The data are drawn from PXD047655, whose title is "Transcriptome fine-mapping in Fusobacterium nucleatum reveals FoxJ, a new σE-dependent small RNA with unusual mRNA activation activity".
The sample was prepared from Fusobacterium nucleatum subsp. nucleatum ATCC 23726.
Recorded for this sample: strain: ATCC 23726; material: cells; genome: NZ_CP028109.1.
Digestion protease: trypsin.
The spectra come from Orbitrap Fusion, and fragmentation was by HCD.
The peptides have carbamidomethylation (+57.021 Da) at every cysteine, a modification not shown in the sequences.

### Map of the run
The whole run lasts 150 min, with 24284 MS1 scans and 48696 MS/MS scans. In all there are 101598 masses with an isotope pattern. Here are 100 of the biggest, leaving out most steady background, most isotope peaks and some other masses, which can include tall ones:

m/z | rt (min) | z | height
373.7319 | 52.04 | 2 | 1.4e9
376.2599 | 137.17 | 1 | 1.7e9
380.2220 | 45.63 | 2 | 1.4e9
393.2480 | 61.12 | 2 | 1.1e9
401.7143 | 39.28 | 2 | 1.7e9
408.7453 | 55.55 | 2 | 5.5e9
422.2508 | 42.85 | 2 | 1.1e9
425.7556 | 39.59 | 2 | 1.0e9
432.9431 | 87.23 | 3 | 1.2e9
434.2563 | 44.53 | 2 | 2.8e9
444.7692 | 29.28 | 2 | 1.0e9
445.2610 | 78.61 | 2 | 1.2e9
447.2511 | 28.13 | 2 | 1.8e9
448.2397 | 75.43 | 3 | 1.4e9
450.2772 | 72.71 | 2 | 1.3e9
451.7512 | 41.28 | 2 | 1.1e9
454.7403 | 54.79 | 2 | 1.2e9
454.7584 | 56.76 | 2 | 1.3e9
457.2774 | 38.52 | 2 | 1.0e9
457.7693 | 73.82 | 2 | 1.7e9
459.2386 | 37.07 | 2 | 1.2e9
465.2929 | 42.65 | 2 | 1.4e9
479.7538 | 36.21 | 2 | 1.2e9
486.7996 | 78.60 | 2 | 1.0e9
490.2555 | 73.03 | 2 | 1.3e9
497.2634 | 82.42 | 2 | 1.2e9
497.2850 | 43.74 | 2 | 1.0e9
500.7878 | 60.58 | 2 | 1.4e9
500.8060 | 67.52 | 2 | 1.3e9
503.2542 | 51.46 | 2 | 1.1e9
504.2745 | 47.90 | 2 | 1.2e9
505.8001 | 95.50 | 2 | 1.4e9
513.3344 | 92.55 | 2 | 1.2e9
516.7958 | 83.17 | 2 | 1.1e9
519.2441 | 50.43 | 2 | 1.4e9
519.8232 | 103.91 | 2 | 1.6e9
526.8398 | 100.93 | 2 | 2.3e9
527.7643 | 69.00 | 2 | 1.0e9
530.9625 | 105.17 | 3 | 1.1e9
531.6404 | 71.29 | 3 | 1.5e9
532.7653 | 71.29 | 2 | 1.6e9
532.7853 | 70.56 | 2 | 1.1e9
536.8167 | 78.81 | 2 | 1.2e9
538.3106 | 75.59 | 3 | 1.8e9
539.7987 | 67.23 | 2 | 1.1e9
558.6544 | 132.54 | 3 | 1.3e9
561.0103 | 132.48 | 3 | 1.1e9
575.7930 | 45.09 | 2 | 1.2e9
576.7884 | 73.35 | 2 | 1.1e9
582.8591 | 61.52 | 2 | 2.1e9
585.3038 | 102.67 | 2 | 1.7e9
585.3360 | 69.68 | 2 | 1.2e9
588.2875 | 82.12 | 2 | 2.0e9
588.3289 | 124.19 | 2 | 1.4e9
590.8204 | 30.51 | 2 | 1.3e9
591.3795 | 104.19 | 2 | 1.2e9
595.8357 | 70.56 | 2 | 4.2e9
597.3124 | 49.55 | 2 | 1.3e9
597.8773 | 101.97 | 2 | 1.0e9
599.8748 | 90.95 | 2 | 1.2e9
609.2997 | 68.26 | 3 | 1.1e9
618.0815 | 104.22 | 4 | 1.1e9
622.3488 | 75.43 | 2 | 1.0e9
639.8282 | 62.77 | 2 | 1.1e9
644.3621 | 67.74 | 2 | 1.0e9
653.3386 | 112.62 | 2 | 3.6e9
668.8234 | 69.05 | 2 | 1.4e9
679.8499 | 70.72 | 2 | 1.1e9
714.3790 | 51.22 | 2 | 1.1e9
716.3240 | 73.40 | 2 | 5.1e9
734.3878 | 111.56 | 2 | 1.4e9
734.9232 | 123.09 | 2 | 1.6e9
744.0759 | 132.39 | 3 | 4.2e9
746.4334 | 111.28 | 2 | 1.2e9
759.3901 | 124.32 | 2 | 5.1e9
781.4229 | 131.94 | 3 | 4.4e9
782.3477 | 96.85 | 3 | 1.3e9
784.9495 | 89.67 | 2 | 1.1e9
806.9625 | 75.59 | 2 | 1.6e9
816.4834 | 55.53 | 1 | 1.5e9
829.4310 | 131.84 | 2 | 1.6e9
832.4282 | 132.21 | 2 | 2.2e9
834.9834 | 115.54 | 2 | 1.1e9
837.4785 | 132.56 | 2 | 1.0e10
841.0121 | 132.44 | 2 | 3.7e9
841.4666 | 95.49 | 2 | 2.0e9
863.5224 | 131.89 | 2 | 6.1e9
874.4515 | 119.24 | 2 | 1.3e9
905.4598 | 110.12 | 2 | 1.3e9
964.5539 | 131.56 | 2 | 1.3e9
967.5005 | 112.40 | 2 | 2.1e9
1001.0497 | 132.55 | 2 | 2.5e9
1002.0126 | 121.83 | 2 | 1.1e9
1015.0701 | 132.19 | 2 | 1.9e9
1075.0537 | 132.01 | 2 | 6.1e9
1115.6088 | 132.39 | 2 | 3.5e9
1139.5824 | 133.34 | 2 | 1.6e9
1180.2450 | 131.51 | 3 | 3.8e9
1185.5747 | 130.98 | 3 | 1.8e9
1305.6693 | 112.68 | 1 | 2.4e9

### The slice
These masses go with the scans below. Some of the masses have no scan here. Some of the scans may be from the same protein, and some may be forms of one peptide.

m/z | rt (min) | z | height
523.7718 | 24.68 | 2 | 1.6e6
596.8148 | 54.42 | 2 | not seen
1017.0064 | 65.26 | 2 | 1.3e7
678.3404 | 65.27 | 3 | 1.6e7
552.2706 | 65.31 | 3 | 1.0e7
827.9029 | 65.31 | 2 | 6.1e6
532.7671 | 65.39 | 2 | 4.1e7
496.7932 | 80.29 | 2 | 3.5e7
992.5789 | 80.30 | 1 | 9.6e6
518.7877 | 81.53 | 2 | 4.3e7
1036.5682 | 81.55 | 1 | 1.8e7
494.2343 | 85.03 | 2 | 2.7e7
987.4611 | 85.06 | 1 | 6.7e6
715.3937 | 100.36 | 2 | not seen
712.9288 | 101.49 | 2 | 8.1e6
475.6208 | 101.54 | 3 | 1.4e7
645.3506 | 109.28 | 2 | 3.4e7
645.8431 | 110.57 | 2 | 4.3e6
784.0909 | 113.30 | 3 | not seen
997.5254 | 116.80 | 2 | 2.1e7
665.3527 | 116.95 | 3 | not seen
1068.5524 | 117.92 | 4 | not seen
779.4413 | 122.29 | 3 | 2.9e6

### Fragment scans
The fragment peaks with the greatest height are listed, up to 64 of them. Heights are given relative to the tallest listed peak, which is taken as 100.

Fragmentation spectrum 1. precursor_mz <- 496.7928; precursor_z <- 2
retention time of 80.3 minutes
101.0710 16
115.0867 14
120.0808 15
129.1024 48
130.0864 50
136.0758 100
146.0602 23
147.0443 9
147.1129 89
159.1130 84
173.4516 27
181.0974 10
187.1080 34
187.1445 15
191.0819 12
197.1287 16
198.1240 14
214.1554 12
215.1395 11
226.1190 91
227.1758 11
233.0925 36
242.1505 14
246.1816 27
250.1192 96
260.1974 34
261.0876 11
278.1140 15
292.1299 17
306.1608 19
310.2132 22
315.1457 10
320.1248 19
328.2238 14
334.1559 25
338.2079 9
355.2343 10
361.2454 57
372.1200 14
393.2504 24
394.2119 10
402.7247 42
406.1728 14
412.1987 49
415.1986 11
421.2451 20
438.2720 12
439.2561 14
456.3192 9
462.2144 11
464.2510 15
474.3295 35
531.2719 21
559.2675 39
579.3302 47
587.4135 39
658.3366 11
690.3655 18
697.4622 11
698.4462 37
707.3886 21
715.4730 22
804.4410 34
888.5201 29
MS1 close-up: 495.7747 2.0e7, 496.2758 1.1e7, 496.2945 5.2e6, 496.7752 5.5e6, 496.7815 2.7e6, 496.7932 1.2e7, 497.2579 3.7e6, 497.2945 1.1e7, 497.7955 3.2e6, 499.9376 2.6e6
Peak assignments: y1 +K 147.1129, y2 +L 260.1974, y3 +T 361.2454, y4 +L 474.3295, y5 +L 587.4135, y6 +Q 715.4730, b2 +NY 278.1140, b3 +Q 406.1728, y1-H2O 129.1024, y1-NH3 130.0864, y4-H2O 456.3192, y6-H2O 697.4622, y6-NH3 698.4462, b2-NH3 261.0876, a2 250.1192, internal-LLT-H2O 310.2132, internal-LLT 328.2238, internal-QLL 355.2343, imm Q 101.0710, imm Y 136.0758
What it could be:
1. NYQLLTLK - highly likely, 90%
Another precursor seems to contribute: VSPQWFVK, 2+, precursor 495.77. Ions: b2 187.1080, y2 246.1816, y3 393.2504, y4 579.3302, y5 707.3886, y6 804.4410

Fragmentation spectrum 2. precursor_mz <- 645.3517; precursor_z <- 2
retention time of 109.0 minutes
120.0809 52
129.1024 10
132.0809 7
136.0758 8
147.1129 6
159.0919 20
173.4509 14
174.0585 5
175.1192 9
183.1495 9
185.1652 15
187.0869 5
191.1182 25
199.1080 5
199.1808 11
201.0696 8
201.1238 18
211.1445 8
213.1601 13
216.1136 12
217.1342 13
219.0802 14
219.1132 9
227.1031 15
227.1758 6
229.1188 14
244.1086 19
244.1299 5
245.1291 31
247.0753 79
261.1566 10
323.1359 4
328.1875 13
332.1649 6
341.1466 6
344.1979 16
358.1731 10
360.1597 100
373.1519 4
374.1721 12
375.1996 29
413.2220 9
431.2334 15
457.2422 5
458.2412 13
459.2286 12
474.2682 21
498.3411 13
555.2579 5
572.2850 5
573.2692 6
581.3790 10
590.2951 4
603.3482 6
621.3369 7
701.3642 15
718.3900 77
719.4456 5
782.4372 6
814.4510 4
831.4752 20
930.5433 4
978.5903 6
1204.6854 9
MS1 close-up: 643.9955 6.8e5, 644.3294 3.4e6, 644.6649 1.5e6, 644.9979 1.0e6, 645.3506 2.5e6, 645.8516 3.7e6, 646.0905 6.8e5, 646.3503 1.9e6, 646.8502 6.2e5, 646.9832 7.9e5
Peak assignments: y1 +K 147.1129, y2 +N 261.1566, y3 +N 375.1996, y4 +V 474.2682, y5 +F 621.3369, y6 +P 718.3900, y7 +I 831.4752, y8 +V 930.5433, b2 +MD 247.0753, b3 +L 360.1597, b4 +V 459.2286, y1-H2O 129.1024, y2-NH3 244.1299, y3-NH3 358.1731, y4-NH3 457.2422, y6-NH3 701.3642, y7-NH3 814.4510, a2 219.0802, a3 332.1649, a4 431.2334, internal-IP-CO 183.1495, internal-LV-CO 185.1652, internal-DL-CO 201.1238, internal-IP 211.1445, internal-LV 213.1601, internal-PF-CO 217.1342, internal-DL 229.1188, internal-PF 245.1291, internal-DLV 328.1875, internal-PFV 344.1979, internal-PFVN 458.2412, internal-PFVNN 572.2850, imm F 120.0809
What it could be:
1. MDLVIPFVNNK - almost certain, 99%

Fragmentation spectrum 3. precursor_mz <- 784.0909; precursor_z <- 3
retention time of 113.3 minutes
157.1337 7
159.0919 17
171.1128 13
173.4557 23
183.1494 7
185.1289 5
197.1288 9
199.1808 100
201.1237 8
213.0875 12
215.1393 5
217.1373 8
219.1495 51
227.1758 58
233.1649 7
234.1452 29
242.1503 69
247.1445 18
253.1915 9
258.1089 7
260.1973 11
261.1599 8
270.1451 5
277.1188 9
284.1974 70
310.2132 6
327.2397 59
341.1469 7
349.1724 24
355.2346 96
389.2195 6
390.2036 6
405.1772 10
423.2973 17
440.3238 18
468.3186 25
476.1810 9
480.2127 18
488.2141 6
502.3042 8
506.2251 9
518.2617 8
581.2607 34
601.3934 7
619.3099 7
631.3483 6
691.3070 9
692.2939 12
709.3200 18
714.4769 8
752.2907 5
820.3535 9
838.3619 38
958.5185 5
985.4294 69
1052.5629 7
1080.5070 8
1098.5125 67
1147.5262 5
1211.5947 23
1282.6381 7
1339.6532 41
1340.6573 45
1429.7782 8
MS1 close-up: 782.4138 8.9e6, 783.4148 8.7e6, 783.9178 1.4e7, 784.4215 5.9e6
Peak assignments: y2 +IK 260.1973, y5 +VEL 601.3934, y6 +L 714.4769, y12 1429.7782, y16^2 958.5185, y18^2 +TS 1052.5629, b2 +FV 247.1445, a2 219.1495, imm W 159.0919
What it could be:
1. FVTSWATKEEDVDKLVELIK - highly likely, 90%
Another precursor seems to contribute: ILGAILFEQTMDSK, 2+, precursor 783.41. Ions: b2 227.1758, y2 234.1452, b3 284.1974, y3 349.1724, b4 355.2346, b5 468.3186, y4 480.2127, y5 581.2607, y6 709.3200, y7 838.3619, y8 985.4294, y9 1098.5125, y10 1211.5947, y11 1282.6381, y12 1339.6532

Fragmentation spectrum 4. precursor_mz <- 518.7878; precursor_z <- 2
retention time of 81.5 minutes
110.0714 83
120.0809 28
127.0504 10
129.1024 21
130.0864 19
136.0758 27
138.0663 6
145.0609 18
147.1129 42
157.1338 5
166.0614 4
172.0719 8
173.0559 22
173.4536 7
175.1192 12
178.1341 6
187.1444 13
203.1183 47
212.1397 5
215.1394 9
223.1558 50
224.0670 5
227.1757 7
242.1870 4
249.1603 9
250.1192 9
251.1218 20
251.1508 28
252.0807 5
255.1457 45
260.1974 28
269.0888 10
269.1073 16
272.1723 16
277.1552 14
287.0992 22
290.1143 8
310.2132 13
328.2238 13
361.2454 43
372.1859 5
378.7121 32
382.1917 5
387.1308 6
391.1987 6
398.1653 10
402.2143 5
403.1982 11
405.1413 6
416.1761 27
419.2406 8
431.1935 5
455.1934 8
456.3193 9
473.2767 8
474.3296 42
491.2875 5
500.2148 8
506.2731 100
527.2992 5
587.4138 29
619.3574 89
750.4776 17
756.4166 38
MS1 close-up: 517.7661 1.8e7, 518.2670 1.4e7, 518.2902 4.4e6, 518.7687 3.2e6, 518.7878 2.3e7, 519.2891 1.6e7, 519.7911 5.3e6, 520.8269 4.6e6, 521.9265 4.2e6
Peak assignments: y1 +K 147.1129, y2 +I 260.1974, y3 +T 361.2454, y4 +L 474.3296, y5 +L 587.4138, y6 +Y 750.4776, b2 +DG 173.0559, b3 +N 287.0992, y1-H2O 129.1024, y1-NH3 130.0864, y2-H2O 242.1870, y4-H2O 456.3193, b3-H2O 269.0888, a2 145.0609, internal-LLT-H2O 310.2132, internal-LLT 328.2238, internal-NYL 391.1987, internal-YLLT 491.2875, imm Y 136.0758
What it could be:
1. DGNYLLTIK - almost certain, 99%
Another precursor seems to contribute: FMHISFPR, 2+, precursor 517.77. Ions: y1 175.1192, y2 272.1723, b3 416.1761, y3 419.2406, y4 506.2731, y5 619.3574, y6 756.4166

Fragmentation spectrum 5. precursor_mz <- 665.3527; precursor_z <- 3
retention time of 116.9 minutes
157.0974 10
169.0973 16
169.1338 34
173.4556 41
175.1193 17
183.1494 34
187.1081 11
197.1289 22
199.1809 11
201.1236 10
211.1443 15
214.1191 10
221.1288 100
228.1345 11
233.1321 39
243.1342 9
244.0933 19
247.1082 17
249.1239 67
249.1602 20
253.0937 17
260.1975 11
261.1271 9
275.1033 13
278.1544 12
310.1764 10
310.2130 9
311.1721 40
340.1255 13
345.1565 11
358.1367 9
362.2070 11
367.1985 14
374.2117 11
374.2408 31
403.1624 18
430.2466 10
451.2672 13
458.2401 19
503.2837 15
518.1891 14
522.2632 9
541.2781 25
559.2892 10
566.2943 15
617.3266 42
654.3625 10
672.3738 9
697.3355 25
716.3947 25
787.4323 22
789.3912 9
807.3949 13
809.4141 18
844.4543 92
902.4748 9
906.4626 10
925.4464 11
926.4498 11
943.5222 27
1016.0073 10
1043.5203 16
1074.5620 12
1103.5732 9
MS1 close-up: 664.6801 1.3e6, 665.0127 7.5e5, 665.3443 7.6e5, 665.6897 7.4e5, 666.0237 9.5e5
Peak assignments: y2 +IK 260.1975, y4 +GG 374.2408, y5 +E 503.2837, y6 +N 617.3266, y7 +V 716.3947, y8 +A 787.4323, y9 +G 844.4543, y10 +V 943.5222, y11 +M 1074.5620, b2 +TF 249.1239, b3 +L 362.2070, b6 +PVN 672.3738, b6-H2O 654.3625, b8-H2O 902.4748, a2 221.1288, internal-VGA 228.1345, internal-EGG 244.0933, internal-LPV 310.2130, internal-PVN 311.1721, internal-NEGG 358.1367, internal-PVNF 458.2401, internal-PVNFT 559.2892
What it could be:
1. TFLPVNFTMVGAVNEGGIK - almost certain, 99%

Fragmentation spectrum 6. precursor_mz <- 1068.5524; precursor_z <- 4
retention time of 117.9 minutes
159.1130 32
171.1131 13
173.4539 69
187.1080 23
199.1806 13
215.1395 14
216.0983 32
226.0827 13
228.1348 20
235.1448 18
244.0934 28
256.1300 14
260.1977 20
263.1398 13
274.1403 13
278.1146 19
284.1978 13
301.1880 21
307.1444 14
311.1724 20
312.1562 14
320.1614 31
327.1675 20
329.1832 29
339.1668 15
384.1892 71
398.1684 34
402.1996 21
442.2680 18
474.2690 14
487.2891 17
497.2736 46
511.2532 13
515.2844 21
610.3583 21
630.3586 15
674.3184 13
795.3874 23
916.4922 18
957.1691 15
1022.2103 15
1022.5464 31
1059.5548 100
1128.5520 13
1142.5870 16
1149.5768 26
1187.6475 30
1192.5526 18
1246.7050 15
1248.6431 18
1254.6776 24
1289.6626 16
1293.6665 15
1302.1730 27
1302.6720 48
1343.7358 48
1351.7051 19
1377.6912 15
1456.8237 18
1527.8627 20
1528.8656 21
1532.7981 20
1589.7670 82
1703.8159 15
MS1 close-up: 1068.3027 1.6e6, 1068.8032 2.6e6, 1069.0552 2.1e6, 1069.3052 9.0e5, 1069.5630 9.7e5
Peak assignments: y2 +CK 307.1444, y24^2 1302.1730, y25^2 +V 1351.7051, b2 +EN 244.0934, y11-NH3 1302.6720, y24-NH3^2 1293.6665, b2-H2O 226.0827, b3-H2O 339.1668, a2 216.0983, a3 329.1832
What it could be:
1. ENINYPNADIYFLVGGTQTNTTVISHSLRPYEAVIACK isolated at M+2 - about even, 45%
2. ENIN(deam)YPNADIYFLVGGTQTNTTVISHSLRPYEAVIACK isolated at M+1 - less likely, 5%

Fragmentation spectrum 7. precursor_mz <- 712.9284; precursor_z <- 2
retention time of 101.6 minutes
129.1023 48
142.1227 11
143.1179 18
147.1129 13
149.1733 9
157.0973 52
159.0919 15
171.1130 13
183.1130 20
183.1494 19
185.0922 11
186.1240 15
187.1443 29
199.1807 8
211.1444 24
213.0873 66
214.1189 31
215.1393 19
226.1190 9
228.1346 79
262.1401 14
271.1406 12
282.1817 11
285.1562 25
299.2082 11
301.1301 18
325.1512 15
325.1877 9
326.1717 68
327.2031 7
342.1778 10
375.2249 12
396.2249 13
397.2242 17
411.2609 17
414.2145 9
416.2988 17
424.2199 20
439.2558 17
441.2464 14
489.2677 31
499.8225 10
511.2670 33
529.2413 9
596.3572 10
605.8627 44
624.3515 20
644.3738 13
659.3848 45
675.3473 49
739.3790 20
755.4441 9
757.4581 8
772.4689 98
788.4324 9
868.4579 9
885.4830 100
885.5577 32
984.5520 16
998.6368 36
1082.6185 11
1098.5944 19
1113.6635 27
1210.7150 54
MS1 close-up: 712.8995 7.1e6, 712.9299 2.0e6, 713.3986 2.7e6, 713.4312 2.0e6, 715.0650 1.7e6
Peak assignments: y1 +K 147.1129, y3 +LR 416.2988, y5 +NE 659.3848, y6 +L 772.4689, y7 +I 885.5577, y8 +L 998.6368, y8^2 499.8225, y9 +D 1113.6635, y10 +P 1210.7150, y10^2 605.8627, b2 +LT 215.1393, y1-H2O 129.1023, y6-NH3 755.4441, a2 187.1443, internal-PDL 326.1717, internal-PDLI 439.2558
What it could be:
1. LTPDLILNELRK - almost certain, 99%
Another precursor seems to contribute: GVAVNVPIWNLDK, 2+, precursor 712.90. Ions: b2 157.0973, b3 228.1346, y2 262.1401, b4 327.2031, y3 375.2249, b5 441.2464, y4 489.2677, y5 675.3473, y6 788.4324, y7 885.4830, y8 984.5520, y9 1098.5944

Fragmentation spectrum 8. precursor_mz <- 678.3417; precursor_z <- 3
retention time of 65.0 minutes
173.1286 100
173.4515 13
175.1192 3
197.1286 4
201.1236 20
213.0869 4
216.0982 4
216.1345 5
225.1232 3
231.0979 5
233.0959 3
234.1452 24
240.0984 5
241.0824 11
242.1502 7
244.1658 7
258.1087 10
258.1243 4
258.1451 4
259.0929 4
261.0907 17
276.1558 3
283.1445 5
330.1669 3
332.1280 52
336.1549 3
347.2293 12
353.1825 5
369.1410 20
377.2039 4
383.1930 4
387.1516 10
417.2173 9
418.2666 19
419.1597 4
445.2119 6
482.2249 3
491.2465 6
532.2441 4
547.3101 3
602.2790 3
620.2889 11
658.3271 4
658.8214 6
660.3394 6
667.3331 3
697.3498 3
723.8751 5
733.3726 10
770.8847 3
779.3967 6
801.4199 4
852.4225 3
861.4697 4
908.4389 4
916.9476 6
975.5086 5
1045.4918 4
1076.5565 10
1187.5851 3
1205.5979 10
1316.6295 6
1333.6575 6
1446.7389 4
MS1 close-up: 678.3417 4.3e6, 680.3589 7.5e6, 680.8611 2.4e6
Peak assignments: y2 +EK 276.1558, y3 +T 377.2039, y4 +N 491.2465, y5 +E 620.2889, y6 +I 733.3726, y7 +K 861.4697, y8 +N 975.5086, y9 +T 1076.5565, y10 +E 1205.5979, y11 +Q 1333.6575, y11^2 667.3331, y12 +L 1446.7389, y12^2 723.8751, y14^2 +EQ 852.4225, y15^2 +E 916.9476, b2 +SI 201.1236, b3 +E 330.1669, y2-H2O 258.1451, y5-H2O 602.2790, y10-H2O 1187.5851, y11-NH3 1316.6295, y11-H2O^2 658.3271, y11-NH3^2 658.8214, y13-NH3^2 779.3967, y15-NH3^2 908.4389, a2 173.1286, internal-ET-H2O 213.0869, internal-TN 216.0982, internal-ET 231.0979, internal-EQ-H2O 240.0984, internal-EE-H2O 241.0824, internal-QL 242.1502, internal-EQ 258.1087, internal-EE 259.0929, internal-EEQ-H2O 369.1410, internal-EEQ 387.1516
What it could be:
1. SIEEQLQETNKIENTEK - almost certain, 99%

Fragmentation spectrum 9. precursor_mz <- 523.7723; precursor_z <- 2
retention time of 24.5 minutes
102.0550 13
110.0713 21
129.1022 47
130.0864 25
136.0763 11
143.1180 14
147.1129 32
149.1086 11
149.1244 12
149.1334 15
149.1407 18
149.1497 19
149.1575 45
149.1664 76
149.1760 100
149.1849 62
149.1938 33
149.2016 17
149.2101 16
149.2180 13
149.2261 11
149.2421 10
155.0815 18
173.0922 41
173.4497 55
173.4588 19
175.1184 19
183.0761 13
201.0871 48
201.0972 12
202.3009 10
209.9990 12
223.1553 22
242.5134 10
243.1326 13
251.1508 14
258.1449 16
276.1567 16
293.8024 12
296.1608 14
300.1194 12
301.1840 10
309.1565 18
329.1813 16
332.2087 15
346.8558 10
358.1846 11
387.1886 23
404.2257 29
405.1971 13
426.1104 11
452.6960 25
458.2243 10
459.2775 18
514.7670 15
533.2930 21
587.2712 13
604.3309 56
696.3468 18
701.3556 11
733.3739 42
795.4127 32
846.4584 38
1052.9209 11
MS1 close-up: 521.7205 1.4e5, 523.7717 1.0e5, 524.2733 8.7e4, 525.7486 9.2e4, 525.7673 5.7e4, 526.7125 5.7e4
Peak assignments: y1 +K 147.1129, y2 +E 276.1567, y3 +E 405.1971, y4 +K 533.2930, y5 +A 604.3309, y6 +E 733.3739, y7 +L 846.4584, b2 +EA 201.0871, y1-H2O 129.1022, y1-NH3 130.0864, y2-H2O 258.1449, y3-H2O 387.1886, y6-H2O^2 358.1846, b2-H2O 183.0761, b3-H2O 296.1608, a1 102.0550, a2 173.0922, p-H2O^2 514.7670, internal-EAK 329.1813, internal-EAKE 458.2243
What it could be:
1. EALEAKEEK - almost certain, 99%

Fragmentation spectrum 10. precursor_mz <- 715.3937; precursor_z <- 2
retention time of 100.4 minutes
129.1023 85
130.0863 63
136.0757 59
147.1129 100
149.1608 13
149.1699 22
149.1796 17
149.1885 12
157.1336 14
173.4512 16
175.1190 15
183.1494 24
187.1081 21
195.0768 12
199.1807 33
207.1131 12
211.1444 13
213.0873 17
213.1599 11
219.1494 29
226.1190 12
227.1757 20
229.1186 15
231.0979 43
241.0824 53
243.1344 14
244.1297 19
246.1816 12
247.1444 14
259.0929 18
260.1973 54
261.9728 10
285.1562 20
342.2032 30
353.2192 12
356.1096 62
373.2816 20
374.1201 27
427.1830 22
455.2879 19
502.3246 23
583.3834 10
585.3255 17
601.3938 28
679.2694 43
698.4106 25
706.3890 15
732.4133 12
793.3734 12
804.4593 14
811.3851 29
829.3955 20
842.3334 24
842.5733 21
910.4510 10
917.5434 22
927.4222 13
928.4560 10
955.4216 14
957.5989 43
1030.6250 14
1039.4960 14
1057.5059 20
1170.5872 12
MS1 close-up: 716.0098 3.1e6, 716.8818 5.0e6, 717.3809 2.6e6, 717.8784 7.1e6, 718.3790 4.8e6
Peak assignments: y1 +K 147.1129, y2 +I 260.1973, y3 +L 373.2816, y4 +E 502.3246, y5 +V 601.3938, y7 +KL 842.5733, y8 +D 957.5989, b2 +EE 259.0929, b3 +D 374.1201, b7 829.3955, b8 +V 928.4560, b9 +E 1057.5059, b10 +L 1170.5872, y1-H2O 129.1023, y1-NH3 130.0863, y5-H2O 583.3834, b2-H2O 241.0824, b3-H2O 356.1096, b7-H2O 811.3851, b8-H2O 910.4510, b9-H2O 1039.4960, a2 231.0979, p-H2O^2 706.3890, internal-LI-CO 199.1807, internal-LV 213.1599, internal-LI 227.1757, internal-VE 229.1186, internal-EL 243.1344, internal-DK 244.1297, internal-LVE 342.2032, internal-LVEL 455.2879
What it could be:
1. EEDVDKLVELIK - almost certain, 99%

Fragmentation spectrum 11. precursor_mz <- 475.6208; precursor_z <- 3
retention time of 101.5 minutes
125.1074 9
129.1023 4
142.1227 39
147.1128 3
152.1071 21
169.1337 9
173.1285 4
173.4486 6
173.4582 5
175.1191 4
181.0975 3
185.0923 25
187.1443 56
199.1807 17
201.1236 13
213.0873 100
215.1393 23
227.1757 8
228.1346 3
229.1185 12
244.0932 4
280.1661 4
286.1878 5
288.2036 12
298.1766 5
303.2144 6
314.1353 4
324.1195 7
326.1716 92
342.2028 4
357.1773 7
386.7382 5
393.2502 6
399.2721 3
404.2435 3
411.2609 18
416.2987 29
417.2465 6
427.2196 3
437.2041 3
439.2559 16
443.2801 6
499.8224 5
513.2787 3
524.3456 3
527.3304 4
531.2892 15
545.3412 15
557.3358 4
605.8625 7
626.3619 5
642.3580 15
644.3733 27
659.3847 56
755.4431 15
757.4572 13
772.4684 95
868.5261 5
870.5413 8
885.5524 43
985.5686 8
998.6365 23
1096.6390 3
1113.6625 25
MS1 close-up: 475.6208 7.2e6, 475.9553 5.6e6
The same neutral mass as scan 7, at another charge and at about the same time. Shared peaks include scan 7's y3, y5, y6, y7, y8, y8^2, y9 and y10^2.
Peak assignments: y1 +K 147.1128, y2 +R 303.2144, y3 +L 416.2987, y4 +E 545.3412, y5 +N 659.3847, y6 +L 772.4684, y6^2 386.7382, y7 +I 885.5524, y7^2 443.2801, y8 +L 998.6365, y8^2 499.8224, y9 +D 1113.6625, y9^2 557.3358, y10^2 +P 605.8625, y10^3 404.2435, b2 +LT 215.1393, b4 +PD 427.2196, y1-H2O 129.1023, y2-NH3 286.1878, y3-NH3 399.2721, y4-H2O 527.3304, y5-NH3 642.3580, y6-NH3 755.4431, y7-NH3 868.5261, y9-NH3 1096.6390, a2 187.1443, internal-PD-CO 185.0923, internal-LI-CO 199.1807, internal-DL-CO 201.1236, internal-PD 213.0873, internal-LI 227.1757, internal-LN 228.1346, internal-DL 229.1185, internal-NE 244.0932, internal-TPD 314.1353, internal-PDL 326.1716, internal-DLI 342.2028, internal-LNE 357.1773, internal-PDLI 439.2559, internal-NELR 513.2787
What it could be:
1. LTPDLILNELRK - almost certain, 99%

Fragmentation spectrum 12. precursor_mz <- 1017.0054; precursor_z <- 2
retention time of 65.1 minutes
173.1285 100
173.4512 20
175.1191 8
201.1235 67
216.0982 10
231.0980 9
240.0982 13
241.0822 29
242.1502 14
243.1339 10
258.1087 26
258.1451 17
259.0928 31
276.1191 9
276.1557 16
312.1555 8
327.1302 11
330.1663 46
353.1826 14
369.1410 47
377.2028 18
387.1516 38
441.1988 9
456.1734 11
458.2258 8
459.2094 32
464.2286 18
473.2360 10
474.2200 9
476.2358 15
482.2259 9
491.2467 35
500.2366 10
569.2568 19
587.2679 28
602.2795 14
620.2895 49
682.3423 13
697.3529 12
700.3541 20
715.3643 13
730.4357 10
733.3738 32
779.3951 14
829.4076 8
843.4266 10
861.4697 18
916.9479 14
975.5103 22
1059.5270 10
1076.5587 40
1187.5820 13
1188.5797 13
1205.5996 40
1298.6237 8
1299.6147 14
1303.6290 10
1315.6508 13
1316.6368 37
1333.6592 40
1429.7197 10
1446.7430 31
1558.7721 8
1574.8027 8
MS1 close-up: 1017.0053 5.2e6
Same neutral mass as scan 8, at another charge and at about the same time. Recurring here: scan 8's y6, y7, y8, y9, y10, y11, y12 and y15^2.
Peak assignments: y2 +EK 276.1557, y3 +T 377.2028, y4 +N 491.2467, y5 +E 620.2895, y6 +I 733.3738, y7 +K 861.4697, y8 +N 975.5103, y9 +T 1076.5587, y10 +E 1205.5996, y11 +Q 1333.6592, y12 +L 1446.7430, y13 +Q 1574.8027, y15^2 +EE 916.9479, b2 +SI 201.1235, b3 +E 330.1663, b4 +E 459.2094, b5 +Q 587.2679, b6 +L 700.3541, y2-H2O 258.1451, y4-H2O 473.2360, y4-NH3 474.2200, y5-H2O 602.2795, y6-H2O 715.3643, y9-NH3 1059.5270, y10-H2O 1187.5820, y10-NH3 1188.5797, y11-H2O 1315.6508, y11-NH3 1316.6368, y12-NH3 1429.7197, y13-NH3^2 779.3951, y14-H2O^2 843.4266, b3-H2O 312.1555, b4-H2O 441.1988, b5-H2O 569.2568, b6-H2O 682.3423, a2 173.1285, internal-TN 216.0982, internal-ET 231.0980, internal-EQ-H2O 240.0982, internal-EE-H2O 241.0822, internal-QL 242.1502, internal-IE 243.1339, internal-EQ 258.1087, internal-EE 259.0928, internal-EEQ-H2O 369.1410, internal-EEQ 387.1516, internal-IENT 458.2258, internal-IEEQ 500.2366
What it could be:
1. SIEEQLQETNKIENTEK - almost certain, 99%

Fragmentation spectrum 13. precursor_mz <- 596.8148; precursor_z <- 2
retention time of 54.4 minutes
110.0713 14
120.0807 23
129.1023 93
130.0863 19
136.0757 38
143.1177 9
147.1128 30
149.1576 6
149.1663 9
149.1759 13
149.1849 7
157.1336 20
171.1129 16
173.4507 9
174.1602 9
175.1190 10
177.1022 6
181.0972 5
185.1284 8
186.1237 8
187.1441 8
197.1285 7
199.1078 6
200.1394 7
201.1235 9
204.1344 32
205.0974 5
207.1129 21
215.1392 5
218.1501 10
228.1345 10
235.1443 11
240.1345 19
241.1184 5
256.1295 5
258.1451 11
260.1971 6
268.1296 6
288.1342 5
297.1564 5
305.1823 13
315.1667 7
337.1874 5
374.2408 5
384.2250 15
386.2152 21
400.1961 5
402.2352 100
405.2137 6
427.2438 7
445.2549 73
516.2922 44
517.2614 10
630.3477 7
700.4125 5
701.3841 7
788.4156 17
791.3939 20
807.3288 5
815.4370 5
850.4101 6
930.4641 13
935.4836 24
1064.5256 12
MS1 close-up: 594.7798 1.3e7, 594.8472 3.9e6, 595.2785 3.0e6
Peak assignments: y1 +K 147.1128, y2 +G 204.1344, y3 +T 305.1823, y4 +P 402.2352, y5 +D 517.2614, y6 +L 630.3477, y7 +A 701.3841, y8 +S 788.4156, y9 +F 935.4836, y10 +E 1064.5256, b2 +KE 258.1451, b3 +F 405.2137, b7 791.3939, y1-H2O 129.1023, y1-NH3 130.0863, y2-H2O 186.1237, y4-H2O 384.2250, b2-H2O 240.1345, b2-NH3 241.1184, internal-PTG 256.1295, imm F 120.0807
What it could be:
1. KEFSALDPTGK - almost certain, 99%

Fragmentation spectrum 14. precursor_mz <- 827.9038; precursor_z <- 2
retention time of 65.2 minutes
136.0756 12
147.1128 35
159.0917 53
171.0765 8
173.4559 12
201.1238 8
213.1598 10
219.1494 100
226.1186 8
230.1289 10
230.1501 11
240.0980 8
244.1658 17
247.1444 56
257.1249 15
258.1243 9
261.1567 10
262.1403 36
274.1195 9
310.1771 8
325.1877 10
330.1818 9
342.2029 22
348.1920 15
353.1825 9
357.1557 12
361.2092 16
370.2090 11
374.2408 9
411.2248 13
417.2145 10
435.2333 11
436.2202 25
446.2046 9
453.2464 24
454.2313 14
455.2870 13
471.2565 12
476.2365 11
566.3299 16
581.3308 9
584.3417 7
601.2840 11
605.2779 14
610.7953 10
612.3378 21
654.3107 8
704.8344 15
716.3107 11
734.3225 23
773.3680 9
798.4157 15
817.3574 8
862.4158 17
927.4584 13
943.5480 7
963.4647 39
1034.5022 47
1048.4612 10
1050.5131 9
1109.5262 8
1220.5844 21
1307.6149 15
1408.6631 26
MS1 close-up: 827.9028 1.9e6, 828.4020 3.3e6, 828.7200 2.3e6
Compared with scan 3, the neutral mass is about 695.46 Da lighter. The peaks in common include scan 3's b2. Shifted by that mass, divided by the ion's charge: that scan's y12 to 734.3225 (y6 here), y16^2 to 610.7953 (y10^2 here), y18^2 to 704.8344 (y12^2 here).
Peak assignments: y1 +K 147.1128, y2 +D 262.1403, y3 +V 361.2092, y4 +D 476.2365, y5 +E 605.2779, y6 +E 734.3225, y7 +K 862.4158, y8 +T 963.4647, y9 +A 1034.5022, y10 +W 1220.5844, y10^2 610.7953, y11 +S 1307.6149, y11^2 654.3107, y12 +T 1408.6631, y12^2 704.8344, b2 +FV 247.1444, b3 +T 348.1920, y6-H2O 716.3107, b3-H2O 330.1818, b4-H2O 417.2145, a2 219.1494, internal-VT 201.1238, internal-WA-CO 230.1289, internal-TK 230.1501, internal-WA 258.1243, internal-SW 274.1195, internal-TSWA 446.2046, imm W 159.0917
What it could be:
1. FVTSWATKEEDVDK - almost certain, 99%

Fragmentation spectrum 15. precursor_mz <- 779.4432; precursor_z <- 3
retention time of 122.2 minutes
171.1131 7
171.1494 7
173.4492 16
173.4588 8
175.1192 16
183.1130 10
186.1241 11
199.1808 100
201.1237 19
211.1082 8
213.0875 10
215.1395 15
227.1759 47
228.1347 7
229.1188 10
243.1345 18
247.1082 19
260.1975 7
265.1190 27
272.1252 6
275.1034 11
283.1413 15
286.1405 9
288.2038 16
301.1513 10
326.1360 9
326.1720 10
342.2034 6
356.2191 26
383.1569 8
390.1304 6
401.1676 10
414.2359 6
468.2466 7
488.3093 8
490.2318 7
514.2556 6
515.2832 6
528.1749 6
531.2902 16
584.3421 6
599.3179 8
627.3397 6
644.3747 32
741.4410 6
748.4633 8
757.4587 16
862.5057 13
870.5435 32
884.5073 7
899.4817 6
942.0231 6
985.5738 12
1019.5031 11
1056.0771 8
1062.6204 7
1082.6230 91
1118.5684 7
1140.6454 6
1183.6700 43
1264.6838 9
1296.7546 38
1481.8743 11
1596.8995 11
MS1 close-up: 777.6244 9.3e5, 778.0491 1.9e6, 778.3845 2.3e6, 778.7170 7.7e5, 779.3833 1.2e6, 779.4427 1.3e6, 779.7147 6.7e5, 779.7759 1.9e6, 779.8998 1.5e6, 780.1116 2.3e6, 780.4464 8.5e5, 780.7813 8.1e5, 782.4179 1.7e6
Peak assignments: y1 +R 175.1192, y2 +L 288.2038, y4 +NE 531.2902, y5 +L 644.3747, y6 +I 757.4587, y7 +L 870.5435, y8 +D 985.5738, y9 +P 1082.6230, y10 +T 1183.6700, y11 +L 1296.7546, y13 +GK 1481.8743, y13^2 741.4410, y14 +D 1596.8995, b2 +II 227.1759, b3 +E 356.2191, b6 +VDG 627.3397, a2 199.1808, internal-GI 171.1131, internal-GK 186.1241, internal-EV-CO 201.1237, internal-EV-H2O 211.1082, internal-PD 213.0875, internal-LT 215.1395, internal-LN 228.1347, internal-EV 229.1188, internal-IE 243.1345, internal-VDG 272.1252, internal-DGI 286.1405, internal-DGK 301.1513, internal-PDL 326.1720, internal-IEV 342.2034, internal-EVDG 401.1676, internal-IDGK 414.2359
What it could be:
1. IIEVDGIDGKLTPDLILNELR - almost certain, 99%

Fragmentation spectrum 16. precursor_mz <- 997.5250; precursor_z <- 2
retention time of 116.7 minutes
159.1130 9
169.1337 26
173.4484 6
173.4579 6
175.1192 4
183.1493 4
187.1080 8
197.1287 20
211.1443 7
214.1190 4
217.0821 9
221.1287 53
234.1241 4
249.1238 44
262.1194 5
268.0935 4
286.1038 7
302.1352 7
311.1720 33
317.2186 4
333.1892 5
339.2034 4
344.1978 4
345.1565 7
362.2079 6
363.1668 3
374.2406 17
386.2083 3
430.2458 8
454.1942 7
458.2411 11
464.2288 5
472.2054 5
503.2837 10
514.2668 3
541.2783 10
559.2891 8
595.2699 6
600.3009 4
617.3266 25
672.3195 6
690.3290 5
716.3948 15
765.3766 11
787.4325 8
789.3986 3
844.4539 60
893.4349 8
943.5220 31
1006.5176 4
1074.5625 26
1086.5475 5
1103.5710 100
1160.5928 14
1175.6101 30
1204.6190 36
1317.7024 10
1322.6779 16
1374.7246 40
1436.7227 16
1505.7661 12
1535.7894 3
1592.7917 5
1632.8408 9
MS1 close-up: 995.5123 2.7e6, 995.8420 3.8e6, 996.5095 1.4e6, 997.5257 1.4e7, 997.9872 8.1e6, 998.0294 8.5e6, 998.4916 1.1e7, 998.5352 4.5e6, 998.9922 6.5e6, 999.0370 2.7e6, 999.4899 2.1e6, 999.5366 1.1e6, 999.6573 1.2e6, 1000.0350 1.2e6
The same neutral mass as scan 5, in a different charge state and at about the same time. Recurring here: scan 5's y4, y5, y6, y7, y8, y9, y10 and y11.
Peak assignments: y3 +GIK 317.2186, y4 +G 374.2406, y5 +E 503.2837, y6 +N 617.3266, y7 +V 716.3948, y8 +A 787.4325, y9 +G 844.4539, y10 +V 943.5220, y11 +M 1074.5625, y12 +T 1175.6101, y13 +F 1322.6779, y14 +N 1436.7227, y15 +V 1535.7894, y16 +P 1632.8408, b2 +TF 249.1238, b3 +L 362.2079, y6-NH3 600.3009, b3-H2O 344.1978, a2 221.1287, internal-PV-CO 169.1337, internal-LP-CO 183.1493, internal-PV 197.1287, internal-LP 211.1443, internal-VN 214.1190, internal-NF-CO 234.1241, internal-NF 262.1194, internal-PVN 311.1720, internal-NFT-H2O 345.1565, internal-NFT 363.1668, internal-PVNF 458.2411, internal-PVNFT 559.2891, internal-PVNFTM 690.3290
What it could be:
1. TFLPVNFTMVGAVNEGGIK - almost certain, 99%

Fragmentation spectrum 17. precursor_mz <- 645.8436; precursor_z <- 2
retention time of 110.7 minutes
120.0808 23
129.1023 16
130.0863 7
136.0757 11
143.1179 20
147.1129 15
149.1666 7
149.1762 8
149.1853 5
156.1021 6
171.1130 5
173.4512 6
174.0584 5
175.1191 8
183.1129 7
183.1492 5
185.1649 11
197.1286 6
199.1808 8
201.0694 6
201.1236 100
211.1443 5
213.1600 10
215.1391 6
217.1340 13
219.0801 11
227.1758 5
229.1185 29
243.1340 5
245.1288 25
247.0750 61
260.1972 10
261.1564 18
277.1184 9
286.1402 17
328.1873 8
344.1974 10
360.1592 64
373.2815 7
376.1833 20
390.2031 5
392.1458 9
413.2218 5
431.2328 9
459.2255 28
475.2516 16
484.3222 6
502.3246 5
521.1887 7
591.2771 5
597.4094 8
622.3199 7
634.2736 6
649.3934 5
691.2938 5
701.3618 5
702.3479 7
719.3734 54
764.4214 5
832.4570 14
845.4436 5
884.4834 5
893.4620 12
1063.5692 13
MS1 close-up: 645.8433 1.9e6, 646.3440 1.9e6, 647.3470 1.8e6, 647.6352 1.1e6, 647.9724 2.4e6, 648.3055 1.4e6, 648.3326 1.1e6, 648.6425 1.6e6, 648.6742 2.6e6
Compared with scan 2, this peptide measures about 0.98 Da heavier. The peaks in common include scan 2's b2, b3, b4, y1 and y2. Shifted by that mass: scan 2's y3 to 376.1833, y4 to 475.2516, y5 to 622.3199, y6 to 719.3734, y7 to 832.4570.
Peak assignments: y1 +K 147.1129, y2 +N 261.1564, y3 +N(deam) 376.1833, y4 +V 475.2516, y5 +F 622.3199, y6 +P 719.3734, y7 +I 832.4570, b2 +MD 247.0750, b3 +L 360.1592, b4 +V 459.2255, y1-H2O 129.1023, y1-NH3 130.0863, y6-NH3 702.3479, a2 219.0801, a4 431.2328, internal-IP-CO 183.1492, internal-LV-CO 185.1649, internal-DL-CO 201.1236, internal-IP 211.1443, internal-LV 213.1600, internal-PF-CO 217.1340, internal-DL 229.1185, internal-PF 245.1288, internal-DLV 328.1873, internal-PFV 344.1974, imm F 120.0808
What it could be:
1. MDLVIPFVN(deam)NK - highly likely, 95%

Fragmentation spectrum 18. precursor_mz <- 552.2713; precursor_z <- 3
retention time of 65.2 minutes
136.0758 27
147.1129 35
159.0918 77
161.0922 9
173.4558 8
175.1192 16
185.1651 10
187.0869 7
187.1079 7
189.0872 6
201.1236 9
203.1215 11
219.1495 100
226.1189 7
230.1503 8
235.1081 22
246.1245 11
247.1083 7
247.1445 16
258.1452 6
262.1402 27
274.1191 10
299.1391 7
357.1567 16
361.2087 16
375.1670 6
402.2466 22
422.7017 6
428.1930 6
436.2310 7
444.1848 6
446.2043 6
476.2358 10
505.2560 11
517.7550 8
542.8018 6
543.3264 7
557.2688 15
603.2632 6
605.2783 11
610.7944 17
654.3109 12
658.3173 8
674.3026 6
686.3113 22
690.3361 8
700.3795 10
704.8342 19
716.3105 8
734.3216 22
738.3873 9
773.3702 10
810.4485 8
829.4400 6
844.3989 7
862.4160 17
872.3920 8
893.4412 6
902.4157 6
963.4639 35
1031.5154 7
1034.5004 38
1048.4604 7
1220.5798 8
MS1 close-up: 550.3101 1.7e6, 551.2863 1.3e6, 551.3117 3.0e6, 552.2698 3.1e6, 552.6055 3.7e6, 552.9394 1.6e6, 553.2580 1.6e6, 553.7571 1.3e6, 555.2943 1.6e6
Same neutral mass as scan 14, at another charge and at about the same time. Shared peaks include that scan's y6, y7, y8, y9, y10, y10^2, y11^2 and y12^2.
Peak assignments: y1 +K 147.1129, y2 +D 262.1402, y3 +V 361.2087, y4 +D 476.2358, y5 +E 605.2783, y6 +E 734.3216, y7 +K 862.4160, y8 +T 963.4639, y9 +A 1034.5004, y9^2 517.7550, y10 +W 1220.5798, y10^2 610.7944, y11^2 +S 654.3109, y12^2 +T 704.8342, b2 +FV 247.1445, y6-H2O 716.3105, y7-H2O 844.3989, a2 219.1495, internal-TS-CO 161.0922, internal-TS 189.0872, internal-VT 201.1236, internal-TK 230.1503, internal-SW-CO 246.1245, internal-KE 258.1452, internal-SW 274.1191, internal-TSW-H2O 357.1567, internal-TSW 375.1670, internal-TSWA 446.2043, imm W 159.0918
What it could be:
1. FVTSWATKEEDVDK - almost certain, 99%

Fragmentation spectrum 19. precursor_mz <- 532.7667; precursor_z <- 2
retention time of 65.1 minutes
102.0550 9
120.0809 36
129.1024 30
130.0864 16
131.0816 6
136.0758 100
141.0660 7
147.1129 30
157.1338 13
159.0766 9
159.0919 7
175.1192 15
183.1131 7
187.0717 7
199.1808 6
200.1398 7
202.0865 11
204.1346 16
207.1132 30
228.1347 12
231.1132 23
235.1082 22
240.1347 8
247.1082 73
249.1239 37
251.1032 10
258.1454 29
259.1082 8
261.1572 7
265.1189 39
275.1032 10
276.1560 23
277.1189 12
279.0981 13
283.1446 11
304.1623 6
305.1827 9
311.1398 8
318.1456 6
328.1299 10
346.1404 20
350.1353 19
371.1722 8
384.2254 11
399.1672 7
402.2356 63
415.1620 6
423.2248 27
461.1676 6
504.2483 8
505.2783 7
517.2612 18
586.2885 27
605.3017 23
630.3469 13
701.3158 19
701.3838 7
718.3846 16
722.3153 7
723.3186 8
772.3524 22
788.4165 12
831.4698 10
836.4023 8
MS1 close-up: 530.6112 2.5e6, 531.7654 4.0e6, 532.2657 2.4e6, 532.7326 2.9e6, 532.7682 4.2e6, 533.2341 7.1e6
Compared with scan 13, the neutral mass is about 128.10 Da lighter. The peaks in common include scan 13's y1, y2, y3, y4, y5, y6, y7 and y8. Shifted by that mass: that scan's b3 to 277.1189 (b2 here).
Peak assignments: y1 +K 147.1129, y2 +G 204.1346, y3 +T 305.1827, y4 +P 402.2356, y5 +D 517.2612, y6 +L 630.3469, y7 +A 701.3838, y8 +S 788.4165, b2 +EF 277.1189, y1-H2O 129.1024, y1-NH3 130.0864, y4-H2O 384.2254, b2-H2O 259.1082, b3-H2O 346.1404, a1 102.0550, a2 249.1239, imm F 120.0809
What it could be:
1. EFSALDPTGK - almost certain, 99%

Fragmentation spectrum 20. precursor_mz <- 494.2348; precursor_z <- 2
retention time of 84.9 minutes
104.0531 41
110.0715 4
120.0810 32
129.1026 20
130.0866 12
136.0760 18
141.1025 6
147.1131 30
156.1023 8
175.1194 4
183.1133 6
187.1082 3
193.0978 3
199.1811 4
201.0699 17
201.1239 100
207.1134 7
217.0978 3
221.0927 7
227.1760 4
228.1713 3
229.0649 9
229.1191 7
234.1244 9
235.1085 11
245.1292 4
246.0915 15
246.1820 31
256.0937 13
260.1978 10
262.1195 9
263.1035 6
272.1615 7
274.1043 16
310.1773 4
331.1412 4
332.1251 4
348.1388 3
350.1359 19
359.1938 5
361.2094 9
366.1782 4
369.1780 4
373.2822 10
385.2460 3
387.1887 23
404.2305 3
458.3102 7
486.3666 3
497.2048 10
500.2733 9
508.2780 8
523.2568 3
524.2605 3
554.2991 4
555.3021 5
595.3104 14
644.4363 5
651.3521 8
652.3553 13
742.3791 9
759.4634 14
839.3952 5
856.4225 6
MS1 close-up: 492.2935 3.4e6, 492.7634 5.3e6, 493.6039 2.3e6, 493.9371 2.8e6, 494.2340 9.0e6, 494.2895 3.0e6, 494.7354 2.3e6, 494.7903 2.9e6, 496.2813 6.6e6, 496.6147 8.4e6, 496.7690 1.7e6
Peak assignments: y1 +K 147.1131, y2 +V 246.1820, y3 +D 361.2094, y4 +F 508.2780, y5 +S 595.3104, y6 +F 742.3791, y7 +N 856.4225, b2 +MN 246.0915, y1-H2O 129.1026, y1-NH3 130.0866, y2-H2O 228.1713, y7-NH3 839.3952, b2-NH3 229.0649, internal-SFD-H2O 332.1251, internal-SFD 350.1359, internal-FSFD 497.2048, imm M 104.0531, imm F 120.0810
What it could be:
1. MNFSFDVK - almost certain, 99%

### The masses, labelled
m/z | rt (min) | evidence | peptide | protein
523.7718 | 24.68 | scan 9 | EALEAKEEK | Lipoprotein (D5RA61)
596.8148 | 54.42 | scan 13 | KEFSALDPTGK | Lipoprotein (D5RA61)
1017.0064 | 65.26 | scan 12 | SIEEQLQETNKIENTEK | Lipoprotein (D5RA61)
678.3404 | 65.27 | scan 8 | SIEEQLQETNKIENTEK | Lipoprotein (D5RA61)
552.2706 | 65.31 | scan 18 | FVTSWATKEEDVDK | ltaE
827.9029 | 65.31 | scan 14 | FVTSWATKEEDVDK | ltaE
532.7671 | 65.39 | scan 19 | EFSALDPTGK | Lipoprotein (D5RA61)
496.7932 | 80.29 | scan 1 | NYQLLTLK | -
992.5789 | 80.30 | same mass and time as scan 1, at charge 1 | NYQLLTLK | -
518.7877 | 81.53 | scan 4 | DGNYLLTIK | Lipoprotein (D5RA61)
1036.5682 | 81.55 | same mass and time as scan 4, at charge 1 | DGNYLLTIK | Lipoprotein (D5RA61)
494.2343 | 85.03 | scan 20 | MNFSFDVK | Lipoprotein (D5RA61)
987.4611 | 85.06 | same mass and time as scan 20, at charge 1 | MNFSFDVK | Lipoprotein (D5RA61)
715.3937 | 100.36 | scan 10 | EEDVDKLVELIK | ltaE
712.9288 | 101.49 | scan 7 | LTPDLILNELRK | ltaE
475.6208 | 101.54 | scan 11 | LTPDLILNELRK | ltaE
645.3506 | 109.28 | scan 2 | MDLVIPFVNNK | Lipoprotein (D5RA61)
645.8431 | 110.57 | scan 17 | MDLVIPFVN(deam)NK | Lipoprotein (D5RA61)
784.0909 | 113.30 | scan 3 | FVTSWATKEEDVDKLVELIK | ltaE
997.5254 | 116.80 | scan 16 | TFLPVNFTMVGAVNEGGIK | Lipoprotein (D5RA61)
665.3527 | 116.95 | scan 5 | TFLPVNFTMVGAVNEGGIK | Lipoprotein (D5RA61)
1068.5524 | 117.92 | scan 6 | ENINYPNADIYFLVGGTQTNTTVISHSLRPYEAVIACK isolated at M+2 (only a guess) | ltaE, if the peptide is right
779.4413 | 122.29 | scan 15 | IIEVDGIDGKLTPDLILNELR | ltaE

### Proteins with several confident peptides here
- Scans 2, 4, 5, 8, 9, 12, 13, 16, 17, 19 and 20: 8 peptides of Lipoprotein (HMPREF0397_0096, D5RA61). These scans cover residues 86-96, 155-163, 171-181, 199-225 and 240-265 of its 273 residues.
- Scans 3, 7, 10, 11, 14, 15 and 18: 5 peptides of Beta-eliminating lyase (ltaE, D5RDS2). These scans cover residues 102-123 and 319-338 of its 340 residues. Scan 6 may belong here too.